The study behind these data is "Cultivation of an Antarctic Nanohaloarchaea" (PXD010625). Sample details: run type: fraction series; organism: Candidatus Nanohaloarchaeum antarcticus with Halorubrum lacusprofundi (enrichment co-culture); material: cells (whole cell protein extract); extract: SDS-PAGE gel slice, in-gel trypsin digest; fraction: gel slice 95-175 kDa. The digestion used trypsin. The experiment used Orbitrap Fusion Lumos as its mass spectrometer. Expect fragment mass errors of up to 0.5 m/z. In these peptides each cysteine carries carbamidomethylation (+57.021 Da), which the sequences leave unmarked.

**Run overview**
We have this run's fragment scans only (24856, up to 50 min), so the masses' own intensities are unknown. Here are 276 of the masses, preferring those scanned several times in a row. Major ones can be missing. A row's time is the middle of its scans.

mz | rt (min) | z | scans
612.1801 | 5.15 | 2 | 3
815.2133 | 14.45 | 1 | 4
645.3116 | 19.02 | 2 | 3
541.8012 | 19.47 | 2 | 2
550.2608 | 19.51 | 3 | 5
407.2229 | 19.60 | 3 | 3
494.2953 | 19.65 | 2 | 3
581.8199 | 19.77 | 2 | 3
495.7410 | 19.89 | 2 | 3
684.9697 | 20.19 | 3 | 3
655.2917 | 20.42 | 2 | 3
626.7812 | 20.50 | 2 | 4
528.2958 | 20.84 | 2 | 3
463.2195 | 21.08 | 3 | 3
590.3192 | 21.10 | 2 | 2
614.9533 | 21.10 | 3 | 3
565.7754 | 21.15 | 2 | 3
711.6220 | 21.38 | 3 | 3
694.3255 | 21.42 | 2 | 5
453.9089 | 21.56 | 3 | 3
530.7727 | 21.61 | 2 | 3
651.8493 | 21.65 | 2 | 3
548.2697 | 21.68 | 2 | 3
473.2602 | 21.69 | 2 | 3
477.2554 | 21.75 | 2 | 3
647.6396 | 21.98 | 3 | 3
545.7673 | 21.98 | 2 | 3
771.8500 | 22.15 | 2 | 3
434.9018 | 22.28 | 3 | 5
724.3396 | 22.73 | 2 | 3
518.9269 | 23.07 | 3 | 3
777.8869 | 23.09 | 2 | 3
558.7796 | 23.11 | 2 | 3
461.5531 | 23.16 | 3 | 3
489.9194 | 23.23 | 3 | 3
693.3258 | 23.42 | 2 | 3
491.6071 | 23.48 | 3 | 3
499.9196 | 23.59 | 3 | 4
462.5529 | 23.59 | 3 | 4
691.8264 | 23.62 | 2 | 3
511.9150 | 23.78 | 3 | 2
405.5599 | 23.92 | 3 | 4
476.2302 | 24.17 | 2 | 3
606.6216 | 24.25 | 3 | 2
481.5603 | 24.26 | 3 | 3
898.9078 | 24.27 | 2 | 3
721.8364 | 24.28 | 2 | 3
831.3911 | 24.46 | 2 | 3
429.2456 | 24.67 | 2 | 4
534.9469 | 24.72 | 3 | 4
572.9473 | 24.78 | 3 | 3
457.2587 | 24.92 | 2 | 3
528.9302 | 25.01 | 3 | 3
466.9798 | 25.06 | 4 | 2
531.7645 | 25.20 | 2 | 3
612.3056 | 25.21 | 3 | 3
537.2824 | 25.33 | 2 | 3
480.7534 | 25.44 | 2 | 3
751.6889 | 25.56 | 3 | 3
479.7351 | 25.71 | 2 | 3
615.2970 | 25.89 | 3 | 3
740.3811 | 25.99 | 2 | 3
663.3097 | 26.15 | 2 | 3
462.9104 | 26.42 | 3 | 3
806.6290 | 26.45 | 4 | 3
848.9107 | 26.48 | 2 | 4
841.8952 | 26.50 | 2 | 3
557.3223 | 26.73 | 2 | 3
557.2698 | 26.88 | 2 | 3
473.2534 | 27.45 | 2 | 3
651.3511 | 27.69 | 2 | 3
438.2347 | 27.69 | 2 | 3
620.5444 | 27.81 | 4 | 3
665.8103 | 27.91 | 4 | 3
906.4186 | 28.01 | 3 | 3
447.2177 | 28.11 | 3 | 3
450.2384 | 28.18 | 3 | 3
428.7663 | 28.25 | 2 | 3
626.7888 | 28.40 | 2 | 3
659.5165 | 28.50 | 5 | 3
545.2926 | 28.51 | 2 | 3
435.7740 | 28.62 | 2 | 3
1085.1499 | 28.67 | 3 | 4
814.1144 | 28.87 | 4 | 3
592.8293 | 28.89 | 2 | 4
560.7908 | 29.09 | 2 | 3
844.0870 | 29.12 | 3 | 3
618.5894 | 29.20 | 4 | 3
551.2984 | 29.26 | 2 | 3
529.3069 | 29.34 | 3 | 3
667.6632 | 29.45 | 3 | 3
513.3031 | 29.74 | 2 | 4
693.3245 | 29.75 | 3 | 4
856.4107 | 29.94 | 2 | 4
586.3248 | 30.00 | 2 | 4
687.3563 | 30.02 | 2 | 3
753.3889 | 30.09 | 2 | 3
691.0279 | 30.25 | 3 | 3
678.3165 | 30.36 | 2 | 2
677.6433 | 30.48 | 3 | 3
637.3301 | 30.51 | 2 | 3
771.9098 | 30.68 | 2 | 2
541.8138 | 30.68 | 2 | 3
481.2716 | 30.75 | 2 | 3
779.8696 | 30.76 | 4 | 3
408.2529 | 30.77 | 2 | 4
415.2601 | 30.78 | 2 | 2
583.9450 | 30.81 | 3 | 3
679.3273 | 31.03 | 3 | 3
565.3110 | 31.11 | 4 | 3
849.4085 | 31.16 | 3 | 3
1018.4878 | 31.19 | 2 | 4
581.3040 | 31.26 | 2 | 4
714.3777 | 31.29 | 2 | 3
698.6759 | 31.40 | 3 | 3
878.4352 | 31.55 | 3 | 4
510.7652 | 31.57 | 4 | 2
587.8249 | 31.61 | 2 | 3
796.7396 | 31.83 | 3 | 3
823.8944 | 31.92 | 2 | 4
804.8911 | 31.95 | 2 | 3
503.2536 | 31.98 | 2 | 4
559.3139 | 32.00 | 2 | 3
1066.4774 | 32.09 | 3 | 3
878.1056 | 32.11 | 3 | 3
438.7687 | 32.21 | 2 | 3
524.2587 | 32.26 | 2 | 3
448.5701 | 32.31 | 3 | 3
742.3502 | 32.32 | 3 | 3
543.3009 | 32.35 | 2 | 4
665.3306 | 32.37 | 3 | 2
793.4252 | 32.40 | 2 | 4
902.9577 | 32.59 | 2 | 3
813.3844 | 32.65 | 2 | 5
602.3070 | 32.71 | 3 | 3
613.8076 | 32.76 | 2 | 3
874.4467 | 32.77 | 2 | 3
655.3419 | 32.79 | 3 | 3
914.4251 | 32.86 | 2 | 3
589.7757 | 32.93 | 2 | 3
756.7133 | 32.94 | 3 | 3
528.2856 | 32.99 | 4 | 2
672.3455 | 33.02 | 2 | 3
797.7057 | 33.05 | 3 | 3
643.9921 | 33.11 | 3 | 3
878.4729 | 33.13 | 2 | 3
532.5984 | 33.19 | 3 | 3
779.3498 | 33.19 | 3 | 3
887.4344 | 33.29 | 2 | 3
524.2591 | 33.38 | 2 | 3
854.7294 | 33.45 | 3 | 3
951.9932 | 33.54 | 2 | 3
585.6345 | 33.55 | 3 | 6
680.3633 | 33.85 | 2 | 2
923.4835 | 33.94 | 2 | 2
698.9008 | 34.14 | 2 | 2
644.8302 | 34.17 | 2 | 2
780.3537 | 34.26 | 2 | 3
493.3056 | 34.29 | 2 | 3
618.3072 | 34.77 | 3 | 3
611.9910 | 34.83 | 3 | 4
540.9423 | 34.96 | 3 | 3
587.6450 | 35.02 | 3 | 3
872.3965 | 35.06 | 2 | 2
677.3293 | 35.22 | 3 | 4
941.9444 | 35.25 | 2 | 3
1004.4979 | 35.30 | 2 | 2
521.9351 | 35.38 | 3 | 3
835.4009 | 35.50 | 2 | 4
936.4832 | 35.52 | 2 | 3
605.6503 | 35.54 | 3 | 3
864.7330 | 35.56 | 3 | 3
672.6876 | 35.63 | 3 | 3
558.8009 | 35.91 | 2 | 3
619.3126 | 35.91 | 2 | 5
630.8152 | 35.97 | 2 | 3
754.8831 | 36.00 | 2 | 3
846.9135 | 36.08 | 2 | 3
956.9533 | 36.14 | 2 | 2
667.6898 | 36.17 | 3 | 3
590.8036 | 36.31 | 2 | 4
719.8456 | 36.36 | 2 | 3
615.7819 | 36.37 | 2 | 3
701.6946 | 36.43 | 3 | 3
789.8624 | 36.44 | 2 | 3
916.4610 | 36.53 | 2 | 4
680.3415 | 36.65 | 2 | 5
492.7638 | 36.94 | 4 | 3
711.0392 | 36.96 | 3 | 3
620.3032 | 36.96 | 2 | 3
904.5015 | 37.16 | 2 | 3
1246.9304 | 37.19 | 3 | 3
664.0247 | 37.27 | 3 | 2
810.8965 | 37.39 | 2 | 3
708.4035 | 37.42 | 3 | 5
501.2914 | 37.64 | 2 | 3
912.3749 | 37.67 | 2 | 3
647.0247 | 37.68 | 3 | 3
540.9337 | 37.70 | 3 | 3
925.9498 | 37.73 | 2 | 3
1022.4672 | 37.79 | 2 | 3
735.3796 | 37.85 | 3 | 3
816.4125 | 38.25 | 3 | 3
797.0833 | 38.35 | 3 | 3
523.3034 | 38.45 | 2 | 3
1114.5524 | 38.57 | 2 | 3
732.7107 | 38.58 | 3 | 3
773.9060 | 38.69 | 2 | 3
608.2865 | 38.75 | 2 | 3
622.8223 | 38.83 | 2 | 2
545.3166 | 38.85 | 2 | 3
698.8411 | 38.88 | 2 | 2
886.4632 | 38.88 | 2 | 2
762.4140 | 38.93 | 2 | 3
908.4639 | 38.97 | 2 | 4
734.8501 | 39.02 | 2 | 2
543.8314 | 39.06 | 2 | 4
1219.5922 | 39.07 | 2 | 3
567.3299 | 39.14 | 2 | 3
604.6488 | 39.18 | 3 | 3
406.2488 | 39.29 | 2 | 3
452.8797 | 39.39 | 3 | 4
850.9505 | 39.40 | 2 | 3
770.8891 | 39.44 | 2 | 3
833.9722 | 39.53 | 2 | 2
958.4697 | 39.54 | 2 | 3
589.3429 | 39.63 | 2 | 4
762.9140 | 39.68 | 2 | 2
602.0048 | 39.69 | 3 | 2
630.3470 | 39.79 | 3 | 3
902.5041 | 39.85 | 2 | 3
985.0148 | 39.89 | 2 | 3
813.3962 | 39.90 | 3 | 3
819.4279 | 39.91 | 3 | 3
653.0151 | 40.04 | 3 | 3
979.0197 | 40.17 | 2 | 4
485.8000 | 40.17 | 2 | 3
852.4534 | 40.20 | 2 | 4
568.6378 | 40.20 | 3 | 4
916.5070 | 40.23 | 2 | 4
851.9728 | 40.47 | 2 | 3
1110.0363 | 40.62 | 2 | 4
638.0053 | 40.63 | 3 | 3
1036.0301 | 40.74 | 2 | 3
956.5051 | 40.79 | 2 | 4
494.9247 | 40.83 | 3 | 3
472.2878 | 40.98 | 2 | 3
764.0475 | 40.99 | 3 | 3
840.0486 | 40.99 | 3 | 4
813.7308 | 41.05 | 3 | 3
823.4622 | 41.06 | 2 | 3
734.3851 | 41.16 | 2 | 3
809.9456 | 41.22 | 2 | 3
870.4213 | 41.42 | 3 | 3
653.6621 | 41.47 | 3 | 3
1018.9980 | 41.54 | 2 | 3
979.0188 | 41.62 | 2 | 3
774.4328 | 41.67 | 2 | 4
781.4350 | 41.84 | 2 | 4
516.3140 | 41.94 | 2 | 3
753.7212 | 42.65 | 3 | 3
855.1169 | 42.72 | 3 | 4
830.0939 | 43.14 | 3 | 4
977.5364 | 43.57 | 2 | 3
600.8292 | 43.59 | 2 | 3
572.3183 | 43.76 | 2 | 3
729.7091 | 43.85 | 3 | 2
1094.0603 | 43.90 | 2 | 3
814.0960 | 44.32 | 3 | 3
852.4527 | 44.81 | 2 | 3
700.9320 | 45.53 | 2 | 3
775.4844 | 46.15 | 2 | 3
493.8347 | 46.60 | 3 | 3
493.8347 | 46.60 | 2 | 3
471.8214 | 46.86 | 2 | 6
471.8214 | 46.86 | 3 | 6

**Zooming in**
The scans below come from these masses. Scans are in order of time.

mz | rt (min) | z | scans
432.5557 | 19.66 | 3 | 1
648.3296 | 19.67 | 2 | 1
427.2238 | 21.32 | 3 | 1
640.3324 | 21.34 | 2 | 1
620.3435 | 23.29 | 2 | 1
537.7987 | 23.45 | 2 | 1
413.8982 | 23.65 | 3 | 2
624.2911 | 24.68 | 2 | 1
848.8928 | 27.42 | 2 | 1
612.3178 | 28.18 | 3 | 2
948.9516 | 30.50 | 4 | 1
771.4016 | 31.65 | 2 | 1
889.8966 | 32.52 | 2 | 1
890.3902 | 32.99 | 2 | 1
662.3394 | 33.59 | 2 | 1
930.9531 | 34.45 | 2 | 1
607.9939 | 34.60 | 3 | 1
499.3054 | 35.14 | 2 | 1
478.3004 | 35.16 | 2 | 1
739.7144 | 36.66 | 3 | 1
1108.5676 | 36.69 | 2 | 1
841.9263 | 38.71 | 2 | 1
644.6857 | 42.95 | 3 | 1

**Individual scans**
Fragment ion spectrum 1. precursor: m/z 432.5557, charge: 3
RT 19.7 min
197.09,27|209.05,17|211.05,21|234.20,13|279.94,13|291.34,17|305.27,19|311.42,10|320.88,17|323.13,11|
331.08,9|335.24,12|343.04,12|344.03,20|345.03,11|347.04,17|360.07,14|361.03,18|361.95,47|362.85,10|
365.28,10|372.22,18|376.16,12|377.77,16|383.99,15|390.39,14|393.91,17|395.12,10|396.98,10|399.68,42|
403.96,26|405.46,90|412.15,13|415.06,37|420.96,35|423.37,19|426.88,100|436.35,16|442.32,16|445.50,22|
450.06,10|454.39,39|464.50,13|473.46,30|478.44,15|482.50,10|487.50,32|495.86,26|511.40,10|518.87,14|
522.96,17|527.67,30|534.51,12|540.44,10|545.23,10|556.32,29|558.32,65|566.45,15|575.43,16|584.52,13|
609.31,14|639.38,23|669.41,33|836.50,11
Proposed sequence: QLM(ox)THINHASK
Confidence: 0.99
Ion assignments:
  234.20 y2
  305.27 y3
  442.32 y4
  556.32 y5
  669.41 y6
  335.24 y6^2
  403.96 y7^2
  454.39 y8^2
  527.67 y9^2
  584.52 y10^2
  372.22 b3-NH3
  361.95 b6-H2O^2
  487.50 b8-H2O^2
  575.43 b10^2 or y10-H2O^2
  426.88 p-H2O^3

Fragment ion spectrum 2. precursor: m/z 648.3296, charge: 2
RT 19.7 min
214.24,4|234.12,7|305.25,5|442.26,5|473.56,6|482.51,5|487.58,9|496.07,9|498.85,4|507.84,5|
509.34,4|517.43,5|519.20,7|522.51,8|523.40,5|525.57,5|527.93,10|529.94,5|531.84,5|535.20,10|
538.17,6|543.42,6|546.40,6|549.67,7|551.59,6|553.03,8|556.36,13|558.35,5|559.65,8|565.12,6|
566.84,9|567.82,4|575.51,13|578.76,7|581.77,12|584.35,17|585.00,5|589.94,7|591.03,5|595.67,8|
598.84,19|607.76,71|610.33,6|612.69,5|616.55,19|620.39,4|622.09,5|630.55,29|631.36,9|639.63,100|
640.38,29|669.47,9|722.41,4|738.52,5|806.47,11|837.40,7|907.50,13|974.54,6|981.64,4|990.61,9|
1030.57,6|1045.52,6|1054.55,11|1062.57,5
Same neutral mass as scan 1, in a different charge state and at about the same time. The peaks in common include scan 1's y2, y3, y4, y5, y6, y9^2 and y10^2.
Proposed sequence: QLM(ox)THINHASK
Confidence: 0.99
Ion assignments:
  234.12 y2
  305.25 y3
  442.26 y4
  556.36 y5
  669.47 y6
  806.47 y7
  907.50 y8
  1054.55 y9
  527.93 y9^2
  584.35 y10^2
  1062.57 b9
  610.33 b5-NH3
  722.41 b6-H2O
  837.40 b7-NH3
  974.54 b8-NH3
  1045.52 b9-NH3
  214.24 a2
  575.51 b10^2 or y10-H2O^2
  639.63 p-H2O^2

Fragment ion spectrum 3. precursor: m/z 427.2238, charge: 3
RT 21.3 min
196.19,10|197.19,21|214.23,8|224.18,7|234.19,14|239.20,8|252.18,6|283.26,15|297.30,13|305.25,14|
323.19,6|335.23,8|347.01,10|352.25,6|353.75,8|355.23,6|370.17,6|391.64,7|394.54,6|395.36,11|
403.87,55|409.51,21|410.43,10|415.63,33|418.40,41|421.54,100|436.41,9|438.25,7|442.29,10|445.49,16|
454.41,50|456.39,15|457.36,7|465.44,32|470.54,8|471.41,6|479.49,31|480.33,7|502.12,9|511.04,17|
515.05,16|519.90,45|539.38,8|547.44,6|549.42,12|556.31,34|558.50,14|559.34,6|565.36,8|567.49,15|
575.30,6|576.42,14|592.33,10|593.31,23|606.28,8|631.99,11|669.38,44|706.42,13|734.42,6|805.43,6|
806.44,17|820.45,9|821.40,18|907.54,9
Compared with scan 2, the neutral mass is about 16.00 Da lighter. The peaks in common include that scan's y2, y3, y4, y5, y6, y7 and y8. Shifted by that mass, divided by the ion's charge: that scan's y9^2 to 519.90, y10^2 to 576.42.
Proposed sequence: QLMTHINHASK
Confidence: 0.99
Ion assignments:
  234.19 y2
  305.25 y3
  442.29 y4
  556.31 y5
  669.38 y6
  335.23 y6^2
  806.44 y7
  403.87 y7^2
  907.54 y8
  454.41 y8^2
  519.90 y9^2
  576.42 y10^2
  224.18 b2-H2O
  355.23 b3-H2O
  593.31 b5-H2O
  706.42 b6-H2O
  353.75 b6-H2O^2
  820.45 b7-H2O
  479.49 b8-H2O^2
  558.50 b10-H2O^2
  214.23 a2
  297.30 b5-H2O^2 or y8-H2O^3
  567.49 b10^2 or y10-H2O^2
  421.54 p-H2O^3

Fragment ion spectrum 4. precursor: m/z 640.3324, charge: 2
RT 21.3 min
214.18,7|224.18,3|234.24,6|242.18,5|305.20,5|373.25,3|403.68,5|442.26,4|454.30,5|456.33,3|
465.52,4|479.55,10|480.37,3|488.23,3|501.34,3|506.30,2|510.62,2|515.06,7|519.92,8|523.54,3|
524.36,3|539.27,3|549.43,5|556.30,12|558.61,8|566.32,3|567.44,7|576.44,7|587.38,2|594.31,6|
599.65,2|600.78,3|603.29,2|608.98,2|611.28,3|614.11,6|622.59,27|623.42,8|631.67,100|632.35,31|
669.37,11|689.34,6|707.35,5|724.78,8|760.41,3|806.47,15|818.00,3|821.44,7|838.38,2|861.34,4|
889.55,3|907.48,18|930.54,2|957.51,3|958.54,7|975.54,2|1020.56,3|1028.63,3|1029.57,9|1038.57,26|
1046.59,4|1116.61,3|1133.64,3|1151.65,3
Same neutral mass as scan 3, in a different charge state and at about the same time. Recurring here: scan 3's y2, y3, y4, y5, y6, y7, y8 and y8^2.
Proposed sequence: QLMTHINHASK
Confidence: 0.99
Ion assignments:
  234.24 y2
  305.20 y3
  442.26 y4
  556.30 y5
  669.37 y6
  806.47 y7
  907.48 y8
  454.30 y8^2
  1038.57 y9
  1151.65 y10
  242.18 b2
  373.25 b3
  611.28 b5
  838.38 b7
  975.54 b8
  1046.59 b9
  539.27 y5-NH3
  889.55 y8-H2O
  1020.56 y9-H2O
  224.18 b2-H2O
  456.33 b4-H2O
  594.31 b5-NH3
  707.35 b6-NH3
  821.44 b7-NH3
  957.51 b8-H2O
  958.54 b8-NH3
  1028.63 b9-H2O
  1029.57 b9-NH3
  1116.61 b10-NH3
  214.18 a2
  631.67 p-H2O^2

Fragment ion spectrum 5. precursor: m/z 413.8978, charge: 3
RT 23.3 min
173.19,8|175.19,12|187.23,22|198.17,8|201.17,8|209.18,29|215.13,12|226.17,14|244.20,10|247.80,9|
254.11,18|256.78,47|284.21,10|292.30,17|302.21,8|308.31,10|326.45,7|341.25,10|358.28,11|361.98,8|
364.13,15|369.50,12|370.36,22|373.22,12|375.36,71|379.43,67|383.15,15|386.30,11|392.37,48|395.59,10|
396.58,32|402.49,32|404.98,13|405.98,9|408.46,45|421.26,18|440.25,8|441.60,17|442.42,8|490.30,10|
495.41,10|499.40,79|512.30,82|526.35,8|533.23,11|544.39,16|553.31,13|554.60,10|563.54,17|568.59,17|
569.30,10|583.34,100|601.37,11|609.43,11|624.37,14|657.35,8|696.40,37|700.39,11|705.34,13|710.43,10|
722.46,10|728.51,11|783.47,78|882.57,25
Proposed sequence: NKDVSLAHSLR
Confidence: 0.99
Ion assignments:
  175.19 y1
  375.36 y3
  512.30 y4
  256.78 y4^2
  583.34 y5
  292.30 y5^2
  696.40 y6
  783.47 y7
  392.37 y7^2
  882.57 y8
  499.40 y9^2
  563.54 y10^2
  544.39 b5
  657.35 b6
  728.51 b7
  533.23 b10^2
  226.17 b2-NH3
  440.25 b4-NH3
  526.35 b5-H2O
  710.43 b7-H2O
  215.13 a2

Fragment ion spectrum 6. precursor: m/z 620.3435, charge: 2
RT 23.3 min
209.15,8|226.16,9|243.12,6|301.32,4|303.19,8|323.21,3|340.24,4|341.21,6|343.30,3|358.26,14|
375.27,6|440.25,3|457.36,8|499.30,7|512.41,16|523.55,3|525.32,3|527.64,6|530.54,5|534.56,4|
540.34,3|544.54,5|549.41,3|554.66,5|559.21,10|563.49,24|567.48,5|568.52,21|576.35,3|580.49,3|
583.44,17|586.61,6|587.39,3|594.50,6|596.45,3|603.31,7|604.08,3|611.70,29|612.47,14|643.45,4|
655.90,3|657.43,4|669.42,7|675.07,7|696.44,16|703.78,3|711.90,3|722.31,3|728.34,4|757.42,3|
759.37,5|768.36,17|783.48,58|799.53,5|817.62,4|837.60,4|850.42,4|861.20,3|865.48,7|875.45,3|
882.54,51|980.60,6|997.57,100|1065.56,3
The same neutral mass as scan 5, in a different charge state and at about the same time. Recurring here: that scan's y3, y4, y5, y6, y7, y8, y9^2 and y10^2.
Proposed sequence: NKDVSLAHSLR
Confidence: 0.99
Ion assignments:
  375.27 y3
  512.41 y4
  583.44 y5
  696.44 y6
  783.48 y7
  882.54 y8
  997.57 y9
  499.30 y9^2
  563.49 y10^2
  243.12 b2
  457.36 b4
  657.43 b6
  728.34 b7
  1065.56 b10
  980.60 y9-NH3
  226.16 b2-NH3
  340.24 b3-H2O
  341.21 b3-NH3
  440.25 b4-NH3
  358.26 b3 or y3-NH3
  611.70 p-H2O^2

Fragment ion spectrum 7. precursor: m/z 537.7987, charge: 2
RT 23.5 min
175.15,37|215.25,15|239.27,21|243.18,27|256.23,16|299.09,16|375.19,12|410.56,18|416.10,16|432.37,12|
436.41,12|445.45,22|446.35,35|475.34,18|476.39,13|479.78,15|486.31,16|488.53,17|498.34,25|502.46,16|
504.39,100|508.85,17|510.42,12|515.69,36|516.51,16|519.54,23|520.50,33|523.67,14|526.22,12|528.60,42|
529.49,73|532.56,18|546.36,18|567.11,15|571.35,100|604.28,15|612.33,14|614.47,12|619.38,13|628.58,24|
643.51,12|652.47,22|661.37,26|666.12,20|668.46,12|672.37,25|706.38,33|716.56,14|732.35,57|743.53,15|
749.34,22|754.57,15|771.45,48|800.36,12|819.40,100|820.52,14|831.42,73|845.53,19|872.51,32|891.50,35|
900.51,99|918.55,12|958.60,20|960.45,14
Proposed sequence: VRLSDTVER
Confidence: 0.99
Ion assignments:
  175.15 y1
  504.39 y4
  619.38 y5
  706.38 y6
  819.40 y7
  488.53 y8^2
  256.23 b2
  571.35 b5
  672.37 b6
  771.45 b7
  900.51 b8
  486.31 y4-H2O
  239.27 b2-NH3
  528.60 p-H2O^2
  820.52 y7 13C

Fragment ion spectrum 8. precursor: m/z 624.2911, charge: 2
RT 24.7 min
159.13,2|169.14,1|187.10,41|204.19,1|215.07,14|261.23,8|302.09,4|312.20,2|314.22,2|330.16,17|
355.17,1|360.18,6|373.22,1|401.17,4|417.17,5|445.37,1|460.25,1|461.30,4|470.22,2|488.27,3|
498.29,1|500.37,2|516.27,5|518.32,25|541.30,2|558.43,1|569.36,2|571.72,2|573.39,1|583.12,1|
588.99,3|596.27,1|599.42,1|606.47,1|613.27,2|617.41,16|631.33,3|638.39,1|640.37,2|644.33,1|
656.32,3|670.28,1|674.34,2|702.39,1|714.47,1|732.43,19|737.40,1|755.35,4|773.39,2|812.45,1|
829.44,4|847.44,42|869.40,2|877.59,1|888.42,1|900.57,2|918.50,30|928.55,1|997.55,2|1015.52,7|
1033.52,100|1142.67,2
Proposed sequence: DVDADDVGTVGGK
Confidence: 0.99
Ion assignments:
  261.23 y3
  360.18 y4
  461.30 y5
  518.32 y6
  617.41 y7
  732.43 y8
  847.44 y9
  918.50 y10
  1033.52 y11
  215.07 b2
  330.16 b3
  401.17 b4
  516.27 b5
  631.33 b6
  500.37 y6-H2O
  829.44 y9-H2O
  1015.52 y11-H2O
  187.10 a2
  302.09 a3
  488.27 a5

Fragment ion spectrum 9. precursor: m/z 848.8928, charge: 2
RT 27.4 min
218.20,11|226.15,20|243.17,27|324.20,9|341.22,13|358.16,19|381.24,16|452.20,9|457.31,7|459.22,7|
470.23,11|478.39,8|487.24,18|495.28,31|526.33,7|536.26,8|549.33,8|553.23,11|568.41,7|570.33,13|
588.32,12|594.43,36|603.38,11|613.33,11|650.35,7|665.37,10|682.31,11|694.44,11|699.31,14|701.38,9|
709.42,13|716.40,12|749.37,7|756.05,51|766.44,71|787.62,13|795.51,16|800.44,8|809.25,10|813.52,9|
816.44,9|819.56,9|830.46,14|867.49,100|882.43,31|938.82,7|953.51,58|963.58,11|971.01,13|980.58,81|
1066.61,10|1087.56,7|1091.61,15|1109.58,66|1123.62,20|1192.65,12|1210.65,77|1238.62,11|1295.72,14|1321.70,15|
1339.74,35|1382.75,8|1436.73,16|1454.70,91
Proposed sequence: NQDETELTGDVNYAK
Confidence: 0.90
Ion assignments:
  218.20 y2
  381.24 y3
  495.28 y4
  594.43 y5
  709.42 y6
  766.44 y7
  867.49 y8
  980.58 y9
  1109.58 y10
  1210.65 y11
  1339.74 y12
  1454.70 y13
  243.17 b2
  358.16 b3
  487.24 b4
  588.32 b5
  830.46 b7
  749.37 y7-NH3
  963.58 y9-NH3
  1091.61 y10-H2O
  1192.65 y11-H2O
  1321.70 y12-H2O
  1436.73 y13-H2O
  226.15 b2-NH3
  341.22 b3-NH3
  470.23 b4-NH3
  570.33 b5-H2O
  699.31 b6-H2O
  459.22 a4

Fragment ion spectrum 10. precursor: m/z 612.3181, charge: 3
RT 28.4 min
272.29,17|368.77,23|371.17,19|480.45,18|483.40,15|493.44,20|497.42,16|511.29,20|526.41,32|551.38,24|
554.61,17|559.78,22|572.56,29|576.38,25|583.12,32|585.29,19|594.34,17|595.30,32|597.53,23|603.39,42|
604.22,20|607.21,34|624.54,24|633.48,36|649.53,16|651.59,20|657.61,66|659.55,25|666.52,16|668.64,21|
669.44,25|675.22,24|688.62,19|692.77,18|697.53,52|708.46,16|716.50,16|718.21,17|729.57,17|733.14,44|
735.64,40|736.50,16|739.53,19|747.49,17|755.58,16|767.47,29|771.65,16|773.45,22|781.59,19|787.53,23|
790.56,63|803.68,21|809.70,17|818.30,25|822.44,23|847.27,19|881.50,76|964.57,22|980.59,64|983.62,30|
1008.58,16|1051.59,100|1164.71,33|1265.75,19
Proposed sequence: AAIDAGATIAVNTDAHAPR
Confidence: 0.99
Ion assignments:
  272.29 y2
  480.45 y4
  551.38 y5
  666.52 y6
  767.47 y7
  881.50 y8
  980.59 y9
  1051.59 y10
  526.41 y10^2
  1164.71 y11
  583.12 y11^2
  1265.75 y12
  633.48 y12^2
  697.53 y14^2
  733.14 y15^2
  790.56 y16^2
  847.27 y17^2
  371.17 b4
  585.29 b13^2
  624.54 y12-H2O^2
  688.62 y14-H2O^2
  781.59 y16-H2O^2
  576.38 b13-H2O^2
  773.45 b17-H2O^2

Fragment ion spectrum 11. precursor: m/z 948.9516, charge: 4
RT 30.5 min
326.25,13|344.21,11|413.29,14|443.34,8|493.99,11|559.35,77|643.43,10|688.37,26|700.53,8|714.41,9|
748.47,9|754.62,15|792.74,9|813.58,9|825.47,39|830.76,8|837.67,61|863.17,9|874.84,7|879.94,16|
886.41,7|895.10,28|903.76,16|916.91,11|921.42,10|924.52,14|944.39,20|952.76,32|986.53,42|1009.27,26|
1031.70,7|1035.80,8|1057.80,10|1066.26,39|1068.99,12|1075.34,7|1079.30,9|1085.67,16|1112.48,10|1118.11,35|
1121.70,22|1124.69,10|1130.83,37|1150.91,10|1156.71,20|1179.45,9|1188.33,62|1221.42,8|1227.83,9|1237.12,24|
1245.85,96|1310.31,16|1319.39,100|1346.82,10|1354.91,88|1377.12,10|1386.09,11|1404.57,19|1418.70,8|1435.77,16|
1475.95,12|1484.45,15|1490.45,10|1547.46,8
Proposed sequence: LTEVKENGDVAFDDENLDDYRTETVVHEPTVSR
Confidence: 0.99
Ion assignments:
  559.35 y5
  688.37 y6
  825.47 y7
  413.29 y7^2
  924.52 y8
  1124.69 y10
  837.67 y14^2
  895.10 y15^2
  952.76 y16^2
  1009.27 y17^2
  1066.26 y18^2
  1130.83 y19^2
  1188.33 y20^2
  792.74 y20^3
  1245.85 y21^2
  1319.39 y22^2
  1354.91 y23^2
  903.76 y23^3
  1404.57 y24^2
  1490.45 y26^2
  1547.46 y27^2
  1150.91 y30^3
  344.21 b3
  443.34 b4
  700.53 b6
  986.53 b9
  493.99 b9^2
  1085.67 b10
  1156.71 b11
  1418.70 b13
  1386.09 b24^2
  1121.70 y19-H2O^2
  1310.31 y22-H2O^2
  1221.42 y32-H2O^3
  326.25 b3-H2O
  1475.95 b26-H2O^2
  879.94 b16-H2O^2 or y22^3

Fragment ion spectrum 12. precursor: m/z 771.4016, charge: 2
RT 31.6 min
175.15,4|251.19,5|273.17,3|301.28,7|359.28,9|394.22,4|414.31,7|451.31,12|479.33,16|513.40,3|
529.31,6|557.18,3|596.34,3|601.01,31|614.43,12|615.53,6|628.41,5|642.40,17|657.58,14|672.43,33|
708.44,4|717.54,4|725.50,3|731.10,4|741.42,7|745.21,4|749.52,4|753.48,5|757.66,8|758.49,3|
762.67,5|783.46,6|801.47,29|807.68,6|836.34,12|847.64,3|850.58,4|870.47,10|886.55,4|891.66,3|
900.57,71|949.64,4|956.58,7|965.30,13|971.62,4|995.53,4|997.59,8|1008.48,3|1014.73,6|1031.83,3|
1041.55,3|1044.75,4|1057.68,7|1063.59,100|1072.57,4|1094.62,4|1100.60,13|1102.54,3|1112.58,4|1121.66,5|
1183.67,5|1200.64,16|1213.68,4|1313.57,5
Proposed sequence: IDIHYVEPTDALR
Confidence: 0.99
Ion assignments:
  175.15 y1
  359.28 y3
  672.43 y6
  801.47 y7
  900.57 y8
  1063.59 y9
  1200.64 y10
  601.01 y10^2
  657.58 y11^2
  479.33 b4
  642.40 b5
  741.42 b6
  870.47 b7
  783.46 y7-H2O
  949.64 b8-H2O
  451.31 a4
  614.43 a5

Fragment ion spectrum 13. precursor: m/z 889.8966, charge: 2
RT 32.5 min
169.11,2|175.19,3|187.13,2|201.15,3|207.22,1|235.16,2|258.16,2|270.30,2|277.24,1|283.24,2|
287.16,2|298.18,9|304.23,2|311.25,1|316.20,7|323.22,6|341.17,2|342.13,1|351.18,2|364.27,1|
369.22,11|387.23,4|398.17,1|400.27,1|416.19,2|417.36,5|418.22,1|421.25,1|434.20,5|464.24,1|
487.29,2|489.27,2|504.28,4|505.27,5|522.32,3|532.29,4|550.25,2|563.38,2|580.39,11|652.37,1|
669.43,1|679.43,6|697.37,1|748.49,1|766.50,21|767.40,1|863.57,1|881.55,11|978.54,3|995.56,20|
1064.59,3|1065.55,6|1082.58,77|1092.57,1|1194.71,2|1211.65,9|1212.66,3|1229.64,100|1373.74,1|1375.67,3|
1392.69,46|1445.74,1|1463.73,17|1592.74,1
Proposed sequence: EGEAYFSNDSVYLER
Confidence: 0.99
Ion assignments:
  175.19 y1
  304.23 y2
  417.36 y3
  580.39 y4
  766.50 y6
  881.55 y7
  995.56 y8
  1082.58 y9
  1229.64 y10
  1392.69 y11
  1463.73 y12
  187.13 b2
  316.20 b3
  387.23 b4
  550.25 b5
  697.37 b6
  978.54 y8-NH3
  1064.59 y9-H2O
  1065.55 y9-NH3
  1211.65 y10-H2O
  1375.67 y11-NH3
  298.18 b3-H2O
  369.22 b4-H2O
  532.29 b5-H2O
  522.32 a5
  418.22 y3 13C
  767.40 y6 13C

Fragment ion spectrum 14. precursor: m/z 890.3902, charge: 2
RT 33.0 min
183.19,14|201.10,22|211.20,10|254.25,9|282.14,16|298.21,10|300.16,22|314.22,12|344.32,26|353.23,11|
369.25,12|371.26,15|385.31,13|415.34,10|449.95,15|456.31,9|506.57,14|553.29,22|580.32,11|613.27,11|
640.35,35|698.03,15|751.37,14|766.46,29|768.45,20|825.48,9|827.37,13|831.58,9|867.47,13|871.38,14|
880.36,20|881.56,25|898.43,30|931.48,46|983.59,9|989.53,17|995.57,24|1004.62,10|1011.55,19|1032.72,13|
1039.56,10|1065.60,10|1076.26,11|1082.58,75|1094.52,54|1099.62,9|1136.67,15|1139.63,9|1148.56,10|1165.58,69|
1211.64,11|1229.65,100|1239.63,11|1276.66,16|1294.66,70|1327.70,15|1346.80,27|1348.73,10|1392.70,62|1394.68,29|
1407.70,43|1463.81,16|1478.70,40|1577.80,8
Proposed sequence: EGEAYFSNDSVYLER via the M+1 peak
Confidence: 0.90
Ion assignments:
  580.32 y4
  766.46 y6
  995.57 y8
  1082.58 y9
  1229.65 y10
  1392.70 y11
  1463.81 y12
  825.48 y14^2
  898.43 b8
  1065.60 y9-NH3
  1211.64 y10-H2O
  298.21 b3-H2O
  369.25 b4-H2O
  880.36 b8-H2O

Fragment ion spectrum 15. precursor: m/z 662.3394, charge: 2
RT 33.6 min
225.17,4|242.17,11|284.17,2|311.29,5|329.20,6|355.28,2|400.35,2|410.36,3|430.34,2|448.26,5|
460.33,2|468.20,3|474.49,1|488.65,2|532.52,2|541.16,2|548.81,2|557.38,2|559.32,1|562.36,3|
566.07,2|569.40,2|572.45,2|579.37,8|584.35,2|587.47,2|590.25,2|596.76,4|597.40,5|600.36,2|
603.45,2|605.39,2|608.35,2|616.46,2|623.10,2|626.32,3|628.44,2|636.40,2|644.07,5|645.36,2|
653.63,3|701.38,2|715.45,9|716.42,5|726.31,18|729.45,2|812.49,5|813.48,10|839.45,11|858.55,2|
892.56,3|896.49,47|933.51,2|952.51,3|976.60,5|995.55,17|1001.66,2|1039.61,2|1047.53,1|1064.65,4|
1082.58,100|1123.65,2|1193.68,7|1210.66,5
Proposed sequence: IQSVGLFMGSER
Confidence: 0.99
Ion assignments:
  448.26 y4
  579.37 y5
  726.31 y6
  839.45 y7
  896.49 y8
  995.55 y9
  1082.58 y10
  1210.66 y11
  242.17 b2
  329.20 b3
  933.51 b9
  562.36 y5-NH3
  1064.65 y10-H2O
  1193.68 y11-NH3
  225.17 b2-NH3
  311.29 b3-H2O
  410.36 b4-H2O
  468.20 b5-NH3

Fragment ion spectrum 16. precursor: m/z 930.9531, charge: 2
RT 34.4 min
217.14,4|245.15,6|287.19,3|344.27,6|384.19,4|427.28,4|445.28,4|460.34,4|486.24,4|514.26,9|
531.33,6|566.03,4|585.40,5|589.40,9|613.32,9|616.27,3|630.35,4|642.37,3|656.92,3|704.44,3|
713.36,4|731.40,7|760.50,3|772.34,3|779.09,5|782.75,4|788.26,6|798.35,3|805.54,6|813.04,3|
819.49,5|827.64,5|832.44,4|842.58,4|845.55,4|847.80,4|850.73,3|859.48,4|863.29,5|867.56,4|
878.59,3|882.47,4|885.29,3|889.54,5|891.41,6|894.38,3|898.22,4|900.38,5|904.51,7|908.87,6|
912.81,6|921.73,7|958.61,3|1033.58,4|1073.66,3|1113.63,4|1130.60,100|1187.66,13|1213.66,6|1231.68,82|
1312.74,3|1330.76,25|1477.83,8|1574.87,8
Proposed sequence: DGNPFVTPEVTDETLAR
Confidence: 0.99
Ion assignments:
  460.34 y4
  589.40 y5
  704.44 y6
  805.54 y7
  904.51 y8
  1033.58 y9
  1130.60 y10
  566.03 y10^2
  1231.68 y11
  1330.76 y12
  1477.83 y13
  1574.87 y14
  287.19 b3
  384.19 b4
  531.33 b5
  630.35 b6
  731.40 b7
  1113.63 y10-NH3
  1213.66 y11-H2O
  1312.74 y12-H2O
  514.26 b5-NH3
  613.32 b6-NH3
  713.36 b7-H2O

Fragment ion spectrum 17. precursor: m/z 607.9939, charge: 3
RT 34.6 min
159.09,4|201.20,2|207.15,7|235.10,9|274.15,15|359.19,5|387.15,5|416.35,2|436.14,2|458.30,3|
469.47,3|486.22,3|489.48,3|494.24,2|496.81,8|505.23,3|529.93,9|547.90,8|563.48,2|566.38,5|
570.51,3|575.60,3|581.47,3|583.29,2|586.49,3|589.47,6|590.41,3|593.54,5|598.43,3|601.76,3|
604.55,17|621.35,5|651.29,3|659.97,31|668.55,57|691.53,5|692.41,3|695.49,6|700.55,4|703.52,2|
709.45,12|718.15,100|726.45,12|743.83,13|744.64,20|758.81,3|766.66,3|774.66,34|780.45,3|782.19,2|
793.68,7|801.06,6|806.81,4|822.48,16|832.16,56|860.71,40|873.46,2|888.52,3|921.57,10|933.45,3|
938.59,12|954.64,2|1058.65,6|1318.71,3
Proposed sequence: TGDIVQLRPDGYIAFR via the M+1 peak
Confidence: 0.99
Ion assignments:
  726.45 y6
  938.59 y8
  547.90 y9^2
  604.55 y10^2
  668.55 y11^2
  718.15 y12^2
  774.66 y13^2
  832.16 y14^2
  860.71 y15^2
  159.09 b2
  274.15 b3
  387.15 b4
  486.22 b5
  921.57 y8-NH3

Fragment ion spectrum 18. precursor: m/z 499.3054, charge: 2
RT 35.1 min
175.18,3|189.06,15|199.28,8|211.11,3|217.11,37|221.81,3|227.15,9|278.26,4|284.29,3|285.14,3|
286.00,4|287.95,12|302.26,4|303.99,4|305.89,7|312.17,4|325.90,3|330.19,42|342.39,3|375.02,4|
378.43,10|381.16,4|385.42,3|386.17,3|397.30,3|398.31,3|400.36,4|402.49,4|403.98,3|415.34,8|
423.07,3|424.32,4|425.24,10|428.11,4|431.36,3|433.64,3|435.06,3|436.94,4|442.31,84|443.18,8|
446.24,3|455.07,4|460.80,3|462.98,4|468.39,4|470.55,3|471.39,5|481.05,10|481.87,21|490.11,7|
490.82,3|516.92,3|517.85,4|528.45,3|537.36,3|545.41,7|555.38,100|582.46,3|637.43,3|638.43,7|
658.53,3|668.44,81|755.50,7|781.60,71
Proposed sequence: SELILPLGR
Confidence: 0.98
Ion assignments:
  175.18 y1
  442.31 y4
  555.38 y5
  668.44 y6
  781.60 y7
  217.11 b2
  330.19 b3
  312.17 b3-H2O
  189.06 a2
  302.26 a3
  425.24 b4-H2O or y4-NH3

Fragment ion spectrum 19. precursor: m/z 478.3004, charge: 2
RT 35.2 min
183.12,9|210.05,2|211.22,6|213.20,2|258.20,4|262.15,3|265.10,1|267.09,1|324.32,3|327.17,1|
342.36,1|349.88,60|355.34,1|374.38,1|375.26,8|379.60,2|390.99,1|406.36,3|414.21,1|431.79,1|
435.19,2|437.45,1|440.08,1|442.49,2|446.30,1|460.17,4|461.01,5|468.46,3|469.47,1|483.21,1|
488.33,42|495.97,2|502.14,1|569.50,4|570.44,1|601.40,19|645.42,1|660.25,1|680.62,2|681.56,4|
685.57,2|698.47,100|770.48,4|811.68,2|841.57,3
Proposed sequence: SGLPILLSR
Confidence: 0.99
Ion assignments:
  262.15 y2
  375.26 y3
  488.33 y4
  601.40 y5
  698.47 y6
  349.88 y6^2
  406.36 y7^2
  258.20 b3
  468.46 b5
  681.56 y6-NH3

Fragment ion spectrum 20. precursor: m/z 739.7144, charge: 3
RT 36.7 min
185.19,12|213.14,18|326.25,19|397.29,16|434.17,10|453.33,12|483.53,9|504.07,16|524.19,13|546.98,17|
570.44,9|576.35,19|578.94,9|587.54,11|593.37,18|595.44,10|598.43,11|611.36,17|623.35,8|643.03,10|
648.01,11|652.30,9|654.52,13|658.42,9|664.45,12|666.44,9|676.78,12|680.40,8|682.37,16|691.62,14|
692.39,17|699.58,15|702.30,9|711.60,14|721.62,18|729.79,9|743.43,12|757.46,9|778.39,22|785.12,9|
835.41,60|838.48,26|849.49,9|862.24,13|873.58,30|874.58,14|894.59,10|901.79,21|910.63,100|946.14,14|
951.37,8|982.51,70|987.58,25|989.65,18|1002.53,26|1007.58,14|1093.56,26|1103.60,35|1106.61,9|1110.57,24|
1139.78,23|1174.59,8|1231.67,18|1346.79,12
Proposed sequence: LVLAPPEEASVQFGSDAAGMVK via the M+1 peak
Confidence: 0.99
Ion assignments:
  434.17 y4
  576.35 y6
  778.39 y8
  835.41 y9
  982.51 y10
  1110.57 y11
  862.24 y17^2
  910.63 y18^2
  946.14 y19^2
  1002.53 y20^2
  213.14 b2
  326.25 b3
  397.29 b4
  849.49 b8
  1007.58 b10
  1106.61 b11
  691.62 b13^2
  682.37 b13-H2O^2
  185.19 a2

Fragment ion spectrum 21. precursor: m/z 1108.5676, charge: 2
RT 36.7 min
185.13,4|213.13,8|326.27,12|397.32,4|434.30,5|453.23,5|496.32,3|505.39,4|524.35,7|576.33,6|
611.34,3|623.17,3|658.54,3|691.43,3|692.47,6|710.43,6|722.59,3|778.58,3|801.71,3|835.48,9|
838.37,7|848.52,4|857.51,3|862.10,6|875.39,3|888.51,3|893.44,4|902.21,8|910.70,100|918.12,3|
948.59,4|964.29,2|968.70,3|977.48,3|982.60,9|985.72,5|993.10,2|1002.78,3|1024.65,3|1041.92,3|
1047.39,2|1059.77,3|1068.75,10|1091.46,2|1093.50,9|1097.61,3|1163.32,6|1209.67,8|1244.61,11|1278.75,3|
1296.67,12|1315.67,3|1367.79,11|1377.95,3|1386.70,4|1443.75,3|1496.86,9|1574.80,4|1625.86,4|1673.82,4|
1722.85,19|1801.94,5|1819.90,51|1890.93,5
Proposed sequence: LVLAPPEEASVQFGSDAAGMVK
Confidence: 0.99
Ion assignments:
  434.30 y4
  505.39 y5
  576.33 y6
  691.43 y7
  778.58 y8
  835.48 y9
  982.60 y10
  1209.67 y12
  1296.67 y13
  1367.79 y14
  1496.86 y15
  1625.86 y16
  1722.85 y17
  862.10 y17^2
  1819.90 y18
  910.70 y18^2
  1890.93 y19
  1002.78 y20^2
  213.13 b2
  326.27 b3
  397.32 b4
  1093.50 y11-NH3
  1278.75 y13-H2O
  1801.94 y18-H2O
  185.13 a2
  692.47 a7

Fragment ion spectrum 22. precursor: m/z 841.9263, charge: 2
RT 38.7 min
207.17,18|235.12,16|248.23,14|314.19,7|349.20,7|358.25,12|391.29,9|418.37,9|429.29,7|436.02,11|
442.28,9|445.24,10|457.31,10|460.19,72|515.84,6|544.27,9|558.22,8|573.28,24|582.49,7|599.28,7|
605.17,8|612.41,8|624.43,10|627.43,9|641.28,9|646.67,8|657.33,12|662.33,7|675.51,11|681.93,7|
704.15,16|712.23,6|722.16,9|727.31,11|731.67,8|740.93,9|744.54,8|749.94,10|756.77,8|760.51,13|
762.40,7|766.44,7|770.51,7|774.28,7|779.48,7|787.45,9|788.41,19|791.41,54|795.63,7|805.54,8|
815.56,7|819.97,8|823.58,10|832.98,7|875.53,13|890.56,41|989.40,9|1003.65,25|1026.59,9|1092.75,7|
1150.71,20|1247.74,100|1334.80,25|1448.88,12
Proposed sequence: AYNSPFLVSMLPDTK
Confidence: 0.99
Ion assignments:
  248.23 y2
  460.19 y4
  573.28 y5
  791.41 y7
  890.56 y8
  1003.65 y9
  1150.71 y10
  1247.74 y11
  624.43 y11^2
  1334.80 y12
  1448.88 y13
  235.12 b2
  349.20 b3
  442.28 y4-H2O
  418.37 b4-H2O
  662.33 b6-H2O
  875.53 b8-NH3
  207.17 a2
  832.98 p-H2O^2

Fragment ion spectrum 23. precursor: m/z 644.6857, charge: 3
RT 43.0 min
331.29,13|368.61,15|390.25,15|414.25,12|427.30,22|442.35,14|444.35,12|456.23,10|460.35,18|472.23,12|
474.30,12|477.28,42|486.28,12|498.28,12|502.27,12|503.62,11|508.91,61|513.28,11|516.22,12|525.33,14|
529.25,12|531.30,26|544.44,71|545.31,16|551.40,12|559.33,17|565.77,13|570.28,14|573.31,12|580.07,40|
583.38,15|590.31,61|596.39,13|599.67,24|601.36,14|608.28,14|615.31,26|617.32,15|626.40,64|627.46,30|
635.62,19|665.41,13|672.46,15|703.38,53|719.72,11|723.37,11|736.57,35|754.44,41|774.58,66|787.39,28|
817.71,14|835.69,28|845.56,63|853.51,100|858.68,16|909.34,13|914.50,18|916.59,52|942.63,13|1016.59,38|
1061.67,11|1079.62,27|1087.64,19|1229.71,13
Proposed sequence: SPVGLAASAVYAAALLSNEK
Confidence: 0.99
Ion assignments:
  390.25 y3
  477.28 y4
  590.31 y5
  703.38 y6
  774.58 y7
  845.56 y8
  916.59 y9
  1079.62 y10
  525.33 b6
  596.39 b7
  754.44 b9
  853.51 b10
  427.30 b10^2
  1016.59 b11
  508.91 b11^2
  1087.64 b12
  544.44 b12^2
  580.07 b13^2
  1229.71 b14
  615.31 b14^2
  573.31 y5-NH3
  665.41 b8-H2O

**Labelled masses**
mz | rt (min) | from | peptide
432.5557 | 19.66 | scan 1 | QLM(ox)THINHASK
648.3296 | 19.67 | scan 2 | QLM(ox)THINHASK
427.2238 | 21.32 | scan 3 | QLMTHINHASK
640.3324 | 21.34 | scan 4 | QLMTHINHASK
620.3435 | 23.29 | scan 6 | NKDVSLAHSLR
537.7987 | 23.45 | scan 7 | VRLSDTVER
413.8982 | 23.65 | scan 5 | NKDVSLAHSLR
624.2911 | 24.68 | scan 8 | DVDADDVGTVGGK
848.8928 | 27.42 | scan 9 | NQDETELTGDVNYAK
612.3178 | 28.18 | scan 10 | AAIDAGATIAVNTDAHAPR
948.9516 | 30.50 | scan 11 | LTEVKENGDVAFDDENLDDYRTETVVHEPTVSR
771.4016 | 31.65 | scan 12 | IDIHYVEPTDALR
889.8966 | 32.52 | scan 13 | EGEAYFSNDSVYLER
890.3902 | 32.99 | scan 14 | EGEAYFSNDSVYLER via the M+1 peak
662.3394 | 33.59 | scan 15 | IQSVGLFMGSER
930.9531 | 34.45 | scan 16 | DGNPFVTPEVTDETLAR
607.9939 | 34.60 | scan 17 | TGDIVQLRPDGYIAFR via the M+1 peak
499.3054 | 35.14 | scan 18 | SELILPLGR
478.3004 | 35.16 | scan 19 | SGLPILLSR
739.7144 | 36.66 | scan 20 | LVLAPPEEASVQFGSDAAGMVK via the M+1 peak
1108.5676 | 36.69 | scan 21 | LVLAPPEEASVQFGSDAAGMVK
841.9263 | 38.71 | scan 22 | AYNSPFLVSMLPDTK
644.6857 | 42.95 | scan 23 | SPVGLAASAVYAAALLSNEK